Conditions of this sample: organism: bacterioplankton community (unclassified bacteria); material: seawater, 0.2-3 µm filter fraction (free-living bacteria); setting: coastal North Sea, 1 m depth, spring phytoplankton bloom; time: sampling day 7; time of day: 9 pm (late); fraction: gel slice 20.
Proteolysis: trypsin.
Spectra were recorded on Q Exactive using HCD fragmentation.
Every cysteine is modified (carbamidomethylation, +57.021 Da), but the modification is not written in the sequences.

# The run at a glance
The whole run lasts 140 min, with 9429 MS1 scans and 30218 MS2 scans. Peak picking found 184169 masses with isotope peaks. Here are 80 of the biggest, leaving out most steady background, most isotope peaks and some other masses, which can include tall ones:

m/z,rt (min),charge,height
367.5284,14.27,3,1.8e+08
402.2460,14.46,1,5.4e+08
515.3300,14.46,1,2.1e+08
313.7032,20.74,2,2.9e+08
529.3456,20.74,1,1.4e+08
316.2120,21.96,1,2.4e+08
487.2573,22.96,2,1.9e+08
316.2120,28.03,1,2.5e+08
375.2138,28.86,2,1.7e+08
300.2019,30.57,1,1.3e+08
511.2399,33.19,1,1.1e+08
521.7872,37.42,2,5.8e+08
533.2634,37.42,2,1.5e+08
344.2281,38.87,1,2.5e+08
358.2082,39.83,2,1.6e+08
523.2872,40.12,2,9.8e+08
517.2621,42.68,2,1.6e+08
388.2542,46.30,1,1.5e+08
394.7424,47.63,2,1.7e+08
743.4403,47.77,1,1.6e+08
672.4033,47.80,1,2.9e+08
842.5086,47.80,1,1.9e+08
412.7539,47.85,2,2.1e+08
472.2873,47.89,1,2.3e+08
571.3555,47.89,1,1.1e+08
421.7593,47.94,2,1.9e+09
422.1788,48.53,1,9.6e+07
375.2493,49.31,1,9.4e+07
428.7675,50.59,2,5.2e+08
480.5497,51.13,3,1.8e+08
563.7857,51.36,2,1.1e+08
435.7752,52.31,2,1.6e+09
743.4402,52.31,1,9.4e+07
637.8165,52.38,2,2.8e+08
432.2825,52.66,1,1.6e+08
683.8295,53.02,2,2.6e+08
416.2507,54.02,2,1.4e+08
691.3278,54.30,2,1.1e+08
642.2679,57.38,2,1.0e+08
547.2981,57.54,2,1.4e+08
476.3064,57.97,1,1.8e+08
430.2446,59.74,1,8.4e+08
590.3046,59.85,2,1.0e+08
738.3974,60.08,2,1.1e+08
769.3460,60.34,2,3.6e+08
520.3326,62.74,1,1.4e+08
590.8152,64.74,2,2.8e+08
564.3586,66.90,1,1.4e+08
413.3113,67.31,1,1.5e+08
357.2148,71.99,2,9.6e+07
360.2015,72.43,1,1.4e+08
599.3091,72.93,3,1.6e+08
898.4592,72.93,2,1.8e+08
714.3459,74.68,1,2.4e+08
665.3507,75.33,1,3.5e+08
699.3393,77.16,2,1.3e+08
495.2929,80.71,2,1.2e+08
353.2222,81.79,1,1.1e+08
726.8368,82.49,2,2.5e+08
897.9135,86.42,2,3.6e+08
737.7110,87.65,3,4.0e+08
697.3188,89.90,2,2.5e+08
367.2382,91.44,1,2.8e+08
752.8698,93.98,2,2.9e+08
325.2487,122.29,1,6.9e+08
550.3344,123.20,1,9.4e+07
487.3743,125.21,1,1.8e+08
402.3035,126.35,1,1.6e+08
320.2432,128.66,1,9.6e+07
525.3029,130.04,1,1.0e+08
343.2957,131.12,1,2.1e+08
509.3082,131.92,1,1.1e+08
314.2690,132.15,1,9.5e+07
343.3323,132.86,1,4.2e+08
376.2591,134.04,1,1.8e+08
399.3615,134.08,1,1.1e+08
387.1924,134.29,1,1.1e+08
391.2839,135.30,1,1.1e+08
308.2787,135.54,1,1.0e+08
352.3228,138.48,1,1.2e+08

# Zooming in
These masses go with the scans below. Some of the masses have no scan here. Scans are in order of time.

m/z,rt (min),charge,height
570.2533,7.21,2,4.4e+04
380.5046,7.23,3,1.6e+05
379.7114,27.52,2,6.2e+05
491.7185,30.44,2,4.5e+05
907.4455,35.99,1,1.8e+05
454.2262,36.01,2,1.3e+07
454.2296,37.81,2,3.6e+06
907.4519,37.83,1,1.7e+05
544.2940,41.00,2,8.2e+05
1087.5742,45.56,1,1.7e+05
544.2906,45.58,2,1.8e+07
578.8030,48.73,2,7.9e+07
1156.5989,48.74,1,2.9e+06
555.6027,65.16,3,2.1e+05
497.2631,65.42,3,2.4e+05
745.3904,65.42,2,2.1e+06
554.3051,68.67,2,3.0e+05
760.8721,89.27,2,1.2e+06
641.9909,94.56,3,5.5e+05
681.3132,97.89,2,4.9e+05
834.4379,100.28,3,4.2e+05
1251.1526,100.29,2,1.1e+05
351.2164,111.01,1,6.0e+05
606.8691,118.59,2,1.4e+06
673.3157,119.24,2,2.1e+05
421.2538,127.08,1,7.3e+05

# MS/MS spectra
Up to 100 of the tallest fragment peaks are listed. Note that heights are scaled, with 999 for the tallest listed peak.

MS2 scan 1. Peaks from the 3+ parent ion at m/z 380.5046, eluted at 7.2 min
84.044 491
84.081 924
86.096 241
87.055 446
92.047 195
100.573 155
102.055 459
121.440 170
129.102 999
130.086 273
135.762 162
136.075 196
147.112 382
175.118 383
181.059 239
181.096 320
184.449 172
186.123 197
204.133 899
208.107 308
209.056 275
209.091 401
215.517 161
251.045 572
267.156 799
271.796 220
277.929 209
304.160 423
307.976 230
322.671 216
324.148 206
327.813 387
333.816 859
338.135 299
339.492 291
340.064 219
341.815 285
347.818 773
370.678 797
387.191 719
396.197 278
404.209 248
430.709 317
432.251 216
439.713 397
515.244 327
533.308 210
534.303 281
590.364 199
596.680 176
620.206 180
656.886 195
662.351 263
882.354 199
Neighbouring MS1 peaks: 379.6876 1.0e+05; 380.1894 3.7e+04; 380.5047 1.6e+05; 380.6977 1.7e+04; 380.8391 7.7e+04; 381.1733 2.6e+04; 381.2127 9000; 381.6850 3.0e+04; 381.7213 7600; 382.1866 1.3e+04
Possible peptides:
1) NM[Oxidation]SEETKER [0.99]
Peak annotations: imm. E-H2O = 84.04, imm. K-NH3 = 84.08, a1 = 87.06, imm. E = 102.06, y1 = 175.12, y4^2+ = 267.16, y2 = 304.16, y5-H2O^2+ = 322.67, y6-H2O^2+ = 387.19, y6^2+ = 396.20, y7-H2O^2+ = 430.71, y3 = 432.25, y7^2+ = 439.71, y4 = 533.31, y5 = 662.35

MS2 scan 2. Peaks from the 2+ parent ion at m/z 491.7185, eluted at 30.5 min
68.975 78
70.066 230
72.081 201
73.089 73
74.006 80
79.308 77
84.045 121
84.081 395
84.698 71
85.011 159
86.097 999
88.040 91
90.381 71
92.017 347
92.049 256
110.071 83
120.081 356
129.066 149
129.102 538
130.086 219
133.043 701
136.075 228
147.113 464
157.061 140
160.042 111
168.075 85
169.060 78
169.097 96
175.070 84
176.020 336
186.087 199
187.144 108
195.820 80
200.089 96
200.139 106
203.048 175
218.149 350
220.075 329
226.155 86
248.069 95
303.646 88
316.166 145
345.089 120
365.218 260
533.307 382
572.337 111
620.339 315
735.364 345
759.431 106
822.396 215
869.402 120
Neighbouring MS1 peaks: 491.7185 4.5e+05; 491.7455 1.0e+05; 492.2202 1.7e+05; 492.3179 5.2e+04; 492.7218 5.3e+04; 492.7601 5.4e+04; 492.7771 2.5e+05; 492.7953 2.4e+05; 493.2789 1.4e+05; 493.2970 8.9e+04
Possible peptides:
1) CSDSPAFAK [0.99]
Peak annotations: imm. P = 70.07, imm. K-NH3 = 84.08, imm. D = 88.04, imm. F = 120.08, y1-H2O = 129.10, y1-NH3 = 130.09, a1 = 133.04, y1 = 147.11, int PA = 169.10, y2-H2O = 200.14, y2 = 218.15, a2 = 220.08, b2 = 248.07, int PAF = 316.17, b3-H2O = 345.09, y3 = 365.22, y5 = 533.31, y6 = 620.34, y7 = 735.36, y8 = 822.40

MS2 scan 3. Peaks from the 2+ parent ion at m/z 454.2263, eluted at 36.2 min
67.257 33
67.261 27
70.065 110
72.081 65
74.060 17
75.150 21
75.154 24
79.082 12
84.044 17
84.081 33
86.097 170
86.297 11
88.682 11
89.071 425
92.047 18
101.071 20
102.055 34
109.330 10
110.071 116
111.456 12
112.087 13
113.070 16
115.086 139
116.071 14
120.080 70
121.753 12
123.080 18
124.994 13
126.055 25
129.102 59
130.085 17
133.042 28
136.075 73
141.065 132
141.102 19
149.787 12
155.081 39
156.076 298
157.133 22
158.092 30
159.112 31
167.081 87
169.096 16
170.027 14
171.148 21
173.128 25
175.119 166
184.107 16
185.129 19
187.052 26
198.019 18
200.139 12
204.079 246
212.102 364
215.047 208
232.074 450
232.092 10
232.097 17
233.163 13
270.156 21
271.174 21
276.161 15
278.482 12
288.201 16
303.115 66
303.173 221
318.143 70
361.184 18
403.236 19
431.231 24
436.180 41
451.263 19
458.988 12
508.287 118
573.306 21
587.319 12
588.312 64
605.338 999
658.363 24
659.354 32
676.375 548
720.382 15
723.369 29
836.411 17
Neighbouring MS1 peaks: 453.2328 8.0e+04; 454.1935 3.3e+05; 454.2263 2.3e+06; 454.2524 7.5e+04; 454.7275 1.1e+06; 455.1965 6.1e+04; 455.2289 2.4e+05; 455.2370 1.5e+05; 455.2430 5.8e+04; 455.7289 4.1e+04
Possible peptides:
1) ACAPGYIR [0.99]
Peak annotations: imm. P = 70.07, imm. L/I = 86.10, imm. R-NH3 = 112.09, imm. C(cam) = 133.04, imm. Y = 136.08, int AP-CO = 141.10, int PG = 155.08, y1-NH3 = 158.09, int AP = 169.10, y1 = 175.12, a2 = 204.08, b2 = 232.07, y2-NH3 = 271.17, y2 = 288.20, b3 = 303.12, y5^2+ = 303.17, int PGY = 318.14, y3 = 451.26, y4 = 508.29, y5-NH3 = 588.31, y5 = 605.34, y6-NH3 = 659.35, y6 = 676.38, y7 = 836.41

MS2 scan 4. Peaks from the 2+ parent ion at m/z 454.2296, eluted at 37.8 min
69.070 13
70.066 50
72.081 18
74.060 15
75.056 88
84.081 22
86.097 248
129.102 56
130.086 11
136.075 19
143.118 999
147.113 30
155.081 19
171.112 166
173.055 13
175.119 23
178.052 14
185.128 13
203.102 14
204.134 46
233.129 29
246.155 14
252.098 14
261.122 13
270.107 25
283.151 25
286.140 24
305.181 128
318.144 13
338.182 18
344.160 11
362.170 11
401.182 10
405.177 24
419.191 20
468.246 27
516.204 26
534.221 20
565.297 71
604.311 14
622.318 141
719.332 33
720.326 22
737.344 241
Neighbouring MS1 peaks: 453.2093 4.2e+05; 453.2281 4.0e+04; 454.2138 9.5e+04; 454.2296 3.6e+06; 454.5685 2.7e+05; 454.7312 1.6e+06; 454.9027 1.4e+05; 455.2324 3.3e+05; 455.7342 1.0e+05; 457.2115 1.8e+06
Possible peptides:
1) GIDGPYTGK [0.99]
Peak annotations: imm. P = 70.07, imm. T = 74.06, imm. K-NH3 = 84.08, imm. L/I = 86.10, y1-H2O = 129.10, y1-NH3 = 130.09, imm. Y = 136.08, a2 = 143.12, y1 = 147.11, int GP = 155.08, b2 = 171.11, int DG = 173.06, y2 = 204.13, int PY-CO = 233.13, int PY = 261.12, int DGP = 270.11, y5^2+ = 283.15, b3 = 286.14, y3 = 305.18, int GPY = 318.14, int PYT-H2O = 344.16, int PYT = 362.17, int GPYT = 419.19, y4 = 468.25, y5 = 565.30, y6-H2O = 604.31, y6 = 622.32, y7-H2O = 719.33, y7 = 737.34

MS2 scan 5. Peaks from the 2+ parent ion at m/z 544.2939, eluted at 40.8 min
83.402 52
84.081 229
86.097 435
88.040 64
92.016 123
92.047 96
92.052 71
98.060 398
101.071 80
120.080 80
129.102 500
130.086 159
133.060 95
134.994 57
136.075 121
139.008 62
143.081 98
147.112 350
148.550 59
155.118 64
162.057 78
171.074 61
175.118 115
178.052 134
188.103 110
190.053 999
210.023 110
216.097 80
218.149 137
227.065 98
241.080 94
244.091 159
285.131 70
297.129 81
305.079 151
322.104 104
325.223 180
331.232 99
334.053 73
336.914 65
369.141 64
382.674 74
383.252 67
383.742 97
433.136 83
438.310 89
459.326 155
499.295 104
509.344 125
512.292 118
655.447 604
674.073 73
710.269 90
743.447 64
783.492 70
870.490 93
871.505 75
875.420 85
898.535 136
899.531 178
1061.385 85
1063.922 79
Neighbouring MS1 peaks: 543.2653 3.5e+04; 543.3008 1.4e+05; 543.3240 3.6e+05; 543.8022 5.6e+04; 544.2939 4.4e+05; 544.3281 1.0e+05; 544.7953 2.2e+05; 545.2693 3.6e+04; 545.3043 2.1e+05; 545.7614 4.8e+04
Possible peptides:
1) [Acetyl]-M[Oxidation]DQPVKLAK [0.99]
Peak annotations: imm. K-NH3 = 84.08, imm. L/I = 86.10, imm. D = 88.04, imm. Q = 101.07, y1-H2O = 129.10, y1-NH3 = 130.09, y1 = 147.11, a1 = 162.06, b1 = 190.05, y2 = 218.15, b2-CH4SO = 241.08, b2 = 305.08, int PVK = 325.22, y3 = 331.23, b3-CH4SO = 369.14, y7-NH3^2+ = 383.74, b3 = 433.14, y4 = 459.33, int PVKLA = 509.34, parent-CH4SO^2+ = 512.29, y6 = 655.45, y8 = 898.54

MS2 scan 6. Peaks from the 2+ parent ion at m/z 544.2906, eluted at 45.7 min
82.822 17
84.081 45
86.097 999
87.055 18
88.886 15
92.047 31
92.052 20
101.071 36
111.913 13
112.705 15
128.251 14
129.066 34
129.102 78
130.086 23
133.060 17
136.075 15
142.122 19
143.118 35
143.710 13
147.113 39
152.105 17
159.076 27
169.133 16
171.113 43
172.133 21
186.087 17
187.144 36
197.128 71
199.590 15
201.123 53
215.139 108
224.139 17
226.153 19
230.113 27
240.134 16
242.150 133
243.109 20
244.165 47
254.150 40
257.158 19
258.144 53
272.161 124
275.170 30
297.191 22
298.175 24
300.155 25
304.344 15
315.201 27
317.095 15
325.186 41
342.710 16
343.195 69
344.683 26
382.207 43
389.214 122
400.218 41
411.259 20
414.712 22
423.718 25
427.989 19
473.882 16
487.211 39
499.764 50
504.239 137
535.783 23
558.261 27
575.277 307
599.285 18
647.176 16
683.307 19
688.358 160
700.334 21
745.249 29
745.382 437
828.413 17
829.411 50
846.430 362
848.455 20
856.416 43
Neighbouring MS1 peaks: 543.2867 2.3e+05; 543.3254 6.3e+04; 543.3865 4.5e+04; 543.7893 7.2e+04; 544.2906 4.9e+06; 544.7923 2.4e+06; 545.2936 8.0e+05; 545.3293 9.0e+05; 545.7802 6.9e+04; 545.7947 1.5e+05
Possible peptides:
1) AGLTGLADNQK [0.99]
Peak annotations: imm. K-NH3 = 84.08, imm. L/I = 86.10, imm. N = 87.06, a2 = 101.07, b2 = 129.07, y1-H2O = 129.10, y1-NH3 = 130.09, int GL-CO = 143.12, y1 = 147.11, int TG = 159.08, int GL = 171.11, int LT-CO = 187.14, int LT-H2O = 197.13, int LT = 215.14, b3-H2O = 224.14, b3 = 242.15, int NQ = 243.11, int GLT-H2O = 254.15, y2-H2O = 257.16, y2-NH3 = 258.14, int GLT = 272.16, y2 = 275.17, int LAD = 300.16, a4 = 315.20, b4-H2O = 325.19, b4 = 343.20, y6^2+ = 344.68, b5-H2O = 382.21, y3 = 389.21, b5 = 400.22, y8-H2O^2+ = 414.71, y8^2+ = 423.72, y4-NH3 = 487.21, y10-H2O^2+ = 499.76, y4 = 504.24, y5 = 575.28, y6 = 688.36, y7 = 745.38, y8-H2O = 828.41, y8-NH3 = 829.41, y8 = 846.43

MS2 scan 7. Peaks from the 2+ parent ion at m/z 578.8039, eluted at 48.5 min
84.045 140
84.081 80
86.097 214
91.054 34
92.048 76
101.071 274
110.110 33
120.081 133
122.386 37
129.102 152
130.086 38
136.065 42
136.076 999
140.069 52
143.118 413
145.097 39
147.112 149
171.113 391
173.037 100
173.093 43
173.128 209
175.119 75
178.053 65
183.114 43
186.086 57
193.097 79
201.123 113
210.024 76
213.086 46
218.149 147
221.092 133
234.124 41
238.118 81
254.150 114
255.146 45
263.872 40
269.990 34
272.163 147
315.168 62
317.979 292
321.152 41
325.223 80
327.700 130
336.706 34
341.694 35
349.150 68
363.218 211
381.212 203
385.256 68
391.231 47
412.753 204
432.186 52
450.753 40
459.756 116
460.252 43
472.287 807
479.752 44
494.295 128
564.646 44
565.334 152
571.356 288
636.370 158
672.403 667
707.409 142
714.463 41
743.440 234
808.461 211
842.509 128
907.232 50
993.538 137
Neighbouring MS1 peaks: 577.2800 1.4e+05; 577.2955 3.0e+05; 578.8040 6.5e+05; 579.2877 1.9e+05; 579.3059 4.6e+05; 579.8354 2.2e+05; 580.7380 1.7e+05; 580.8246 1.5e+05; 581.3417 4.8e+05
Possible peptides:
1) YGQTAAALYAK [0.99]
Peak annotations: imm. Q-NH3 = 84.05, imm. K-NH3 = 84.08, imm. L/I = 86.10, imm. Q = 101.07, y1-H2O = 129.10, y1-NH3 = 130.09, imm. Y = 136.08, y1 = 147.11, a2 = 193.10, y2-NH3 = 201.12, y2 = 218.15, b2 = 221.09, int TAAA = 315.17, a3 = 321.15, b3 = 349.15, y3 = 381.21, b4-H2O = 432.19, y9-H2O^2+ = 459.76, y9-NH3^2+ = 460.25, y4 = 494.30, y5 = 565.33, y6 = 636.37, y7 = 707.41, y8 = 808.46, y10 = 993.54

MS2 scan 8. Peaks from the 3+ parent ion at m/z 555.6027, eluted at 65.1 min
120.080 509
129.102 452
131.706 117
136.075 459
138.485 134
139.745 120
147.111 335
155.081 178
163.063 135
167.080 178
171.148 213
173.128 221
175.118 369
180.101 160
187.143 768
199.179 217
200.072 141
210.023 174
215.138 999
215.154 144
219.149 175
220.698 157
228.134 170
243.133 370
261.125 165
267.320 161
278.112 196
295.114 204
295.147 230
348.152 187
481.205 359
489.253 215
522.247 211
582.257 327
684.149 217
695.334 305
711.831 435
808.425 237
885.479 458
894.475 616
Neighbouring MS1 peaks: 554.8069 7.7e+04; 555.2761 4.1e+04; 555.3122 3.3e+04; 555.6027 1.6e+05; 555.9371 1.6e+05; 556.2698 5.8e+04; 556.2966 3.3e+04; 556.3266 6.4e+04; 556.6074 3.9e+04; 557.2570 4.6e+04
Possible peptides:
1) LESFNHELLTSSCK [0.90]
Peak annotations: imm. F = 120.08, y1-H2O = 129.10, y1 = 147.11, a2 = 215.14, b2 = 243.13, y4 = 481.21, y5 = 582.26, y6 = 695.33, y12^2+ = 711.83, y7 = 808.43

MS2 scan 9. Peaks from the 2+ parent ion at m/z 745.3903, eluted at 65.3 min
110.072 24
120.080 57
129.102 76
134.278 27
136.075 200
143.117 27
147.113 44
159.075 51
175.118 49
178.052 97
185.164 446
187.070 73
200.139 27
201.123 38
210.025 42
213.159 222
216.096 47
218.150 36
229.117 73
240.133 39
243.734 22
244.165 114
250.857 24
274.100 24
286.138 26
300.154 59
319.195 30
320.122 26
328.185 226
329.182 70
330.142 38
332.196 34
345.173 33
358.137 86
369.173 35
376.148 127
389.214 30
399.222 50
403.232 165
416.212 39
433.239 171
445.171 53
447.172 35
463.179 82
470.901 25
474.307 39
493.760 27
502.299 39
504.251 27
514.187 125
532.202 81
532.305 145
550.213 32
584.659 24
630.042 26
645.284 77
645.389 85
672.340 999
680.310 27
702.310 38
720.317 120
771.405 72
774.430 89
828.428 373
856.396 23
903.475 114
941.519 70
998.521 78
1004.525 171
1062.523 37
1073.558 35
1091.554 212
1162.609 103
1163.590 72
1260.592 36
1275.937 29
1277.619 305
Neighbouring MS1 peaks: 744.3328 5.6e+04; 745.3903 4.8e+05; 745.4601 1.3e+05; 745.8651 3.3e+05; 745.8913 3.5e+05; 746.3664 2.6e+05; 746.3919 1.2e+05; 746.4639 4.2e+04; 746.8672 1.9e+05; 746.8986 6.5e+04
Possible peptides:
1) VLDASTQ[Deamidated]EIVNTAK [0.99]
Peak annotations: y1-H2O = 129.10, y1 = 147.11, a2 = 185.16, y2-H2O = 200.14, y2-NH3 = 201.12, b2 = 213.16, y2 = 218.15, int DAS = 274.10, int LDA = 300.15, y3 = 319.20, b3 = 328.19, b4 = 399.22, y4-NH3 = 416.21, y4 = 433.24, int STQ[Deamidated]E = 447.17, y9-H2O^2+ = 493.76, y5 = 532.31, y6 = 645.39, y7 = 774.43, y8 = 903.48, y9 = 1004.53, y10-H2O = 1073.56, y10 = 1091.55, y11 = 1162.61, y12-NH3 = 1260.59, y12 = 1277.62

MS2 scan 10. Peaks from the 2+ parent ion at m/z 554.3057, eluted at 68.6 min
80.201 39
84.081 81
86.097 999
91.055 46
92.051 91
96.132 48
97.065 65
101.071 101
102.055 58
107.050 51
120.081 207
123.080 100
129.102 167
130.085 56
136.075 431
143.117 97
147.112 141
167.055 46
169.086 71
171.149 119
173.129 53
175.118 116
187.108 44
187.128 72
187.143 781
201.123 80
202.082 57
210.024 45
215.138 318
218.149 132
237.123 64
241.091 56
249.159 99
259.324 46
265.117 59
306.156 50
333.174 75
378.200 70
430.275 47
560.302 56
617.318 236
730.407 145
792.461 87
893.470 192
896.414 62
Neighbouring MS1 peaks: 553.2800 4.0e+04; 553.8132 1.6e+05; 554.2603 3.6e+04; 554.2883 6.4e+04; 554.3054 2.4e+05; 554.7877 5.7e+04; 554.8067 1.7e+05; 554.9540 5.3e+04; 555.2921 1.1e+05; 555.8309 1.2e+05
Possible peptides:
1) TLYLGNIDAK [0.50]
2) TLYLGNLDAK [0.50]
These differ only by I and L, which have the same mass.
Peak annotations under the best match: imm. K-NH3 = 84.08, imm. L/I = 86.10, y1-H2O = 129.10, y1-NH3 = 130.09, imm. Y = 136.08, y1 = 147.11, a2 = 187.14, y2-NH3 = 201.12, b2 = 215.14, y2 = 218.15, y3 = 333.17, b3 = 378.20, y5 = 560.30, y6 = 617.32, y7 = 730.41, y8 = 893.47

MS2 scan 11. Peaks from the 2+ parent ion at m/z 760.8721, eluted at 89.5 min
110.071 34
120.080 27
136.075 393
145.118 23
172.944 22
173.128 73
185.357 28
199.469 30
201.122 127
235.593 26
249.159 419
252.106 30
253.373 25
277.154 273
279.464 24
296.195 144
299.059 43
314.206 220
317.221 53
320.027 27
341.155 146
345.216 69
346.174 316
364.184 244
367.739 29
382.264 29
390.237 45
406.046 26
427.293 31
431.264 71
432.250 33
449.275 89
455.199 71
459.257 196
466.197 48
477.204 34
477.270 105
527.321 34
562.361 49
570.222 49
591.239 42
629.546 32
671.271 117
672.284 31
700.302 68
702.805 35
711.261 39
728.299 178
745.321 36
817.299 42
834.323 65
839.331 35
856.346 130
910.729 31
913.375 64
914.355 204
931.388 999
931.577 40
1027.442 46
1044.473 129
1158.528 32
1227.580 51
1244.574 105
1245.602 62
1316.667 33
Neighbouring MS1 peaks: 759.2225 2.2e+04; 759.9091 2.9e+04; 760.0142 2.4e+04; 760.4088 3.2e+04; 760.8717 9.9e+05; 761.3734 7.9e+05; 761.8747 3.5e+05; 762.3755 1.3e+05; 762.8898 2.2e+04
Possible peptides:
1) YLSLLPYTDNHQG [0.99]
Peak annotations: imm. H = 110.07, imm. Y = 136.08, int LS-CO = 173.13, int LS = 201.12, a2 = 249.16, int NH = 252.11, b2 = 277.15, int LSL-H2O = 296.20, int LSL = 314.21, y3 = 341.16, b3-H2O = 346.17, b3 = 364.18, int LSLL = 427.29, a4 = 449.28, y4 = 455.20, b4-H2O = 459.26, y8^2+ = 466.20, b4 = 477.27, y5 = 570.22, int PYTDN = 591.24, y6 = 671.27, int PYTDNH = 728.30, y7-NH3 = 817.30, y7 = 834.32, y8-H2O = 913.38, y8-NH3 = 914.36, y8 = 931.39, y9-NH3 = 1027.44, y9 = 1044.47, y11 = 1244.57

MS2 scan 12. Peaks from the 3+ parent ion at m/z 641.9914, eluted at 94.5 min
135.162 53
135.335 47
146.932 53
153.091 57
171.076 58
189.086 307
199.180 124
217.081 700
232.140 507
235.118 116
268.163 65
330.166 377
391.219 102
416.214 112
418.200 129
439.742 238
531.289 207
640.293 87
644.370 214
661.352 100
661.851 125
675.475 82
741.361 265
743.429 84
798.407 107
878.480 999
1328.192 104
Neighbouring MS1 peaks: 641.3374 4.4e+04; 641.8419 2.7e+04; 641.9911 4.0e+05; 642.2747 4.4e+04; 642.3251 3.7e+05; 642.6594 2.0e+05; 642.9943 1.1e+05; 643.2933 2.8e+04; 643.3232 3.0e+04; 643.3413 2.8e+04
Possible peptides:
1) SELLCGTDGLPHLIADGR [0.99]
Peak annotations: a2 = 189.09, b2 = 217.08, y2 = 232.14, int PH = 235.12, int GLP = 268.16, b3 = 330.17, y7^2+ = 391.22, y4 = 418.20, y8^2+ = 439.74, y5 = 531.29, y6 = 644.37, y13^2+ = 661.35, y13^2+ isotope = 661.85, y14^2+ = 741.36, y8 = 878.48

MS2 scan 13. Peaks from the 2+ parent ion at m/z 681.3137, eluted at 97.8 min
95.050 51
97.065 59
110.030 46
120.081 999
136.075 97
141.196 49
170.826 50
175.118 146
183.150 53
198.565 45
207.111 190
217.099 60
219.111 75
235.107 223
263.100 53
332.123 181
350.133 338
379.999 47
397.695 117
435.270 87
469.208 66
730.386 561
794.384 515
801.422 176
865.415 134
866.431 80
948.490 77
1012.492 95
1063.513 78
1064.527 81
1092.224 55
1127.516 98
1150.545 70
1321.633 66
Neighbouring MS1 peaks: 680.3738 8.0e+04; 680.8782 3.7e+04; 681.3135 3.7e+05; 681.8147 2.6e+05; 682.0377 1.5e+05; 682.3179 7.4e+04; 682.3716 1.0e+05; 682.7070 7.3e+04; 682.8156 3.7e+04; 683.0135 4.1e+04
Possible peptides:
1) FSDFAPM[Oxidation]DFLR [0.99]
Peak annotations: imm. F = 120.08, y1 = 175.12, a2 = 207.11, b2-H2O = 217.10, int FA = 219.11, b2 = 235.11, int DF = 263.10, b3-H2O = 332.12, b3 = 350.13, y6^2+ = 397.70, y3 = 435.27, y6-CH4SO = 730.39, y6 = 794.38, y7-CH4SO = 801.42, y7 = 865.42, y8-CH4SO = 948.49, y8 = 1012.49, y9-CH4SO = 1063.51, y9 = 1127.52, y10-CH4SO = 1150.55

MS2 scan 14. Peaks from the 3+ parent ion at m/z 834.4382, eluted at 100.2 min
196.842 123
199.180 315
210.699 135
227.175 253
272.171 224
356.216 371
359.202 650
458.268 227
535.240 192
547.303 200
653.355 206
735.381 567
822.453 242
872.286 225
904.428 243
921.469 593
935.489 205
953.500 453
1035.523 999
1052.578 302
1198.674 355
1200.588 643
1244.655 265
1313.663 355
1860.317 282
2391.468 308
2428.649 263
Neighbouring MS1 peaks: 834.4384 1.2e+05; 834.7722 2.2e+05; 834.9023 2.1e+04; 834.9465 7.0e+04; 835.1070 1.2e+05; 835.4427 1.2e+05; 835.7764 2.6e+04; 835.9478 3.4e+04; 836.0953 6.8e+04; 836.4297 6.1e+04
Possible peptides:
1) APLGSLNSVGGVATEINSVNYVSPR [0.90]
Peak annotations: y2 = 272.17, y3 = 359.20, y4 = 458.27, b7 = 653.36, y6 = 735.38, y8 = 921.47, b11-H2O = 935.49, b11 = 953.50, y9 = 1035.52, b12 = 1052.58

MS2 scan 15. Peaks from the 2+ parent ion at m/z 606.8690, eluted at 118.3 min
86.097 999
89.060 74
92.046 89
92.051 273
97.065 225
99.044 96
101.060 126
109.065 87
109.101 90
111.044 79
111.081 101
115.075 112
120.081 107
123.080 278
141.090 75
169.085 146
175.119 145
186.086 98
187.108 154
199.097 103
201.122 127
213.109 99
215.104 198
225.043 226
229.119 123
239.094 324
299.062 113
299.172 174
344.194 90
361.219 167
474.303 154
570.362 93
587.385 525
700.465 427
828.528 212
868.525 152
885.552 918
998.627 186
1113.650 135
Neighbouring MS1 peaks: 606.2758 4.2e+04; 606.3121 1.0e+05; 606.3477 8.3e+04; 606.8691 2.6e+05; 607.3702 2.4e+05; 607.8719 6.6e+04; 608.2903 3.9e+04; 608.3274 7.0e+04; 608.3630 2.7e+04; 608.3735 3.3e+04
Possible peptides:
1) VDIGQILLSVR [0.50]
2) VDIGQILISVR [0.50]
These differ only by I and L, which have the same mass.
Peak annotations under the best match: imm. L/I = 86.10, y1 = 175.12, int GQ = 186.09, a2 = 187.11, int LS = 201.12, b2 = 215.10, int DI = 229.12, int IGQ = 299.17, y3-NH3 = 344.19, y3 = 361.22, y4 = 474.30, y5-NH3 = 570.36, y5 = 587.39, y6 = 700.47, y7 = 828.53, y8-NH3 = 868.53, y8 = 885.55, y9 = 998.63, y10 = 1113.65

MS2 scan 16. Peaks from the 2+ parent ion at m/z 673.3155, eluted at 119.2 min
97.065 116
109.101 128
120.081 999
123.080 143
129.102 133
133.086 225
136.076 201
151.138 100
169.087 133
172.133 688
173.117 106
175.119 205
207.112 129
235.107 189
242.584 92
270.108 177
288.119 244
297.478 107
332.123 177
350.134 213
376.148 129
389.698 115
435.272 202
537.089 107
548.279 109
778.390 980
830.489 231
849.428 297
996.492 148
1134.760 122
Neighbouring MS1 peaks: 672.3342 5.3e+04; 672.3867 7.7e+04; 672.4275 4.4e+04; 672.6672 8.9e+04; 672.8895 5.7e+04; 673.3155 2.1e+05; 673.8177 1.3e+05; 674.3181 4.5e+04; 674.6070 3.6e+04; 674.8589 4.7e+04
Relative to scan 13, the neutral mass is about 16.00 Da lighter. Shared peaks include scan 13's b2, b3, y1 and y3. Moved by the same mass, divided by the ion's charge: that scan's y6 to 778.39, y6^2+ to 389.70, y7 to 849.43, y8 to 996.49.
Possible peptides:
1) FSDFAPMDFLR [0.99]
Peak annotations: imm. F = 120.08, y1 = 175.12, a2 = 207.11, b2 = 235.11, b3-H2O = 332.12, b3 = 350.13, y6^2+ = 389.70, y3 = 435.27, y6 = 778.39, y7 = 849.43, y8 = 996.49

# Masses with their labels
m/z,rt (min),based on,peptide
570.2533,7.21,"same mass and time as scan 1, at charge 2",NM[Oxidation]SEETKER
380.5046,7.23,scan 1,NM[Oxidation]SEETKER
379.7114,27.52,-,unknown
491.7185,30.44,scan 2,CSDSPAFAK
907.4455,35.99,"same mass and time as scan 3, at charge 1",ACAPGYIR
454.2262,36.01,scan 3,ACAPGYIR
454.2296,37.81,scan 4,GIDGPYTGK
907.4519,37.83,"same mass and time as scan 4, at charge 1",GIDGPYTGK
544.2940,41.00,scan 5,[Acetyl]-M[Oxidation]DQPVKLAK
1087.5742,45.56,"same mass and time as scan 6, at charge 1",AGLTGLADNQK
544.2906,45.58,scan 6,AGLTGLADNQK
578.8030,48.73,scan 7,YGQTAAALYAK
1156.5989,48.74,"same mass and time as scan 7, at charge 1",YGQTAAALYAK
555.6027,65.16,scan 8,LESFNHELLTSSCK
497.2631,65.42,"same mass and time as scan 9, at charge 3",VLDASTQ[Deamidated]EIVNTAK
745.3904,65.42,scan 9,VLDASTQ[Deamidated]EIVNTAK
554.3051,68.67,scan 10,TLYLGNIDAK (I or L uncertain)
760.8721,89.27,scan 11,YLSLLPYTDNHQG
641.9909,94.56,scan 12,SELLCGTDGLPHLIADGR
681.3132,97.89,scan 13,FSDFAPM[Oxidation]DFLR
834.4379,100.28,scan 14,APLGSLNSVGGVATEINSVNYVSPR
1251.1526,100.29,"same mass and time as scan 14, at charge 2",APLGSLNSVGGVATEINSVNYVSPR
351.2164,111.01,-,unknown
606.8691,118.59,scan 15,VDIGQILLSVR (I or L uncertain)
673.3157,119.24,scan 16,FSDFAPMDFLR
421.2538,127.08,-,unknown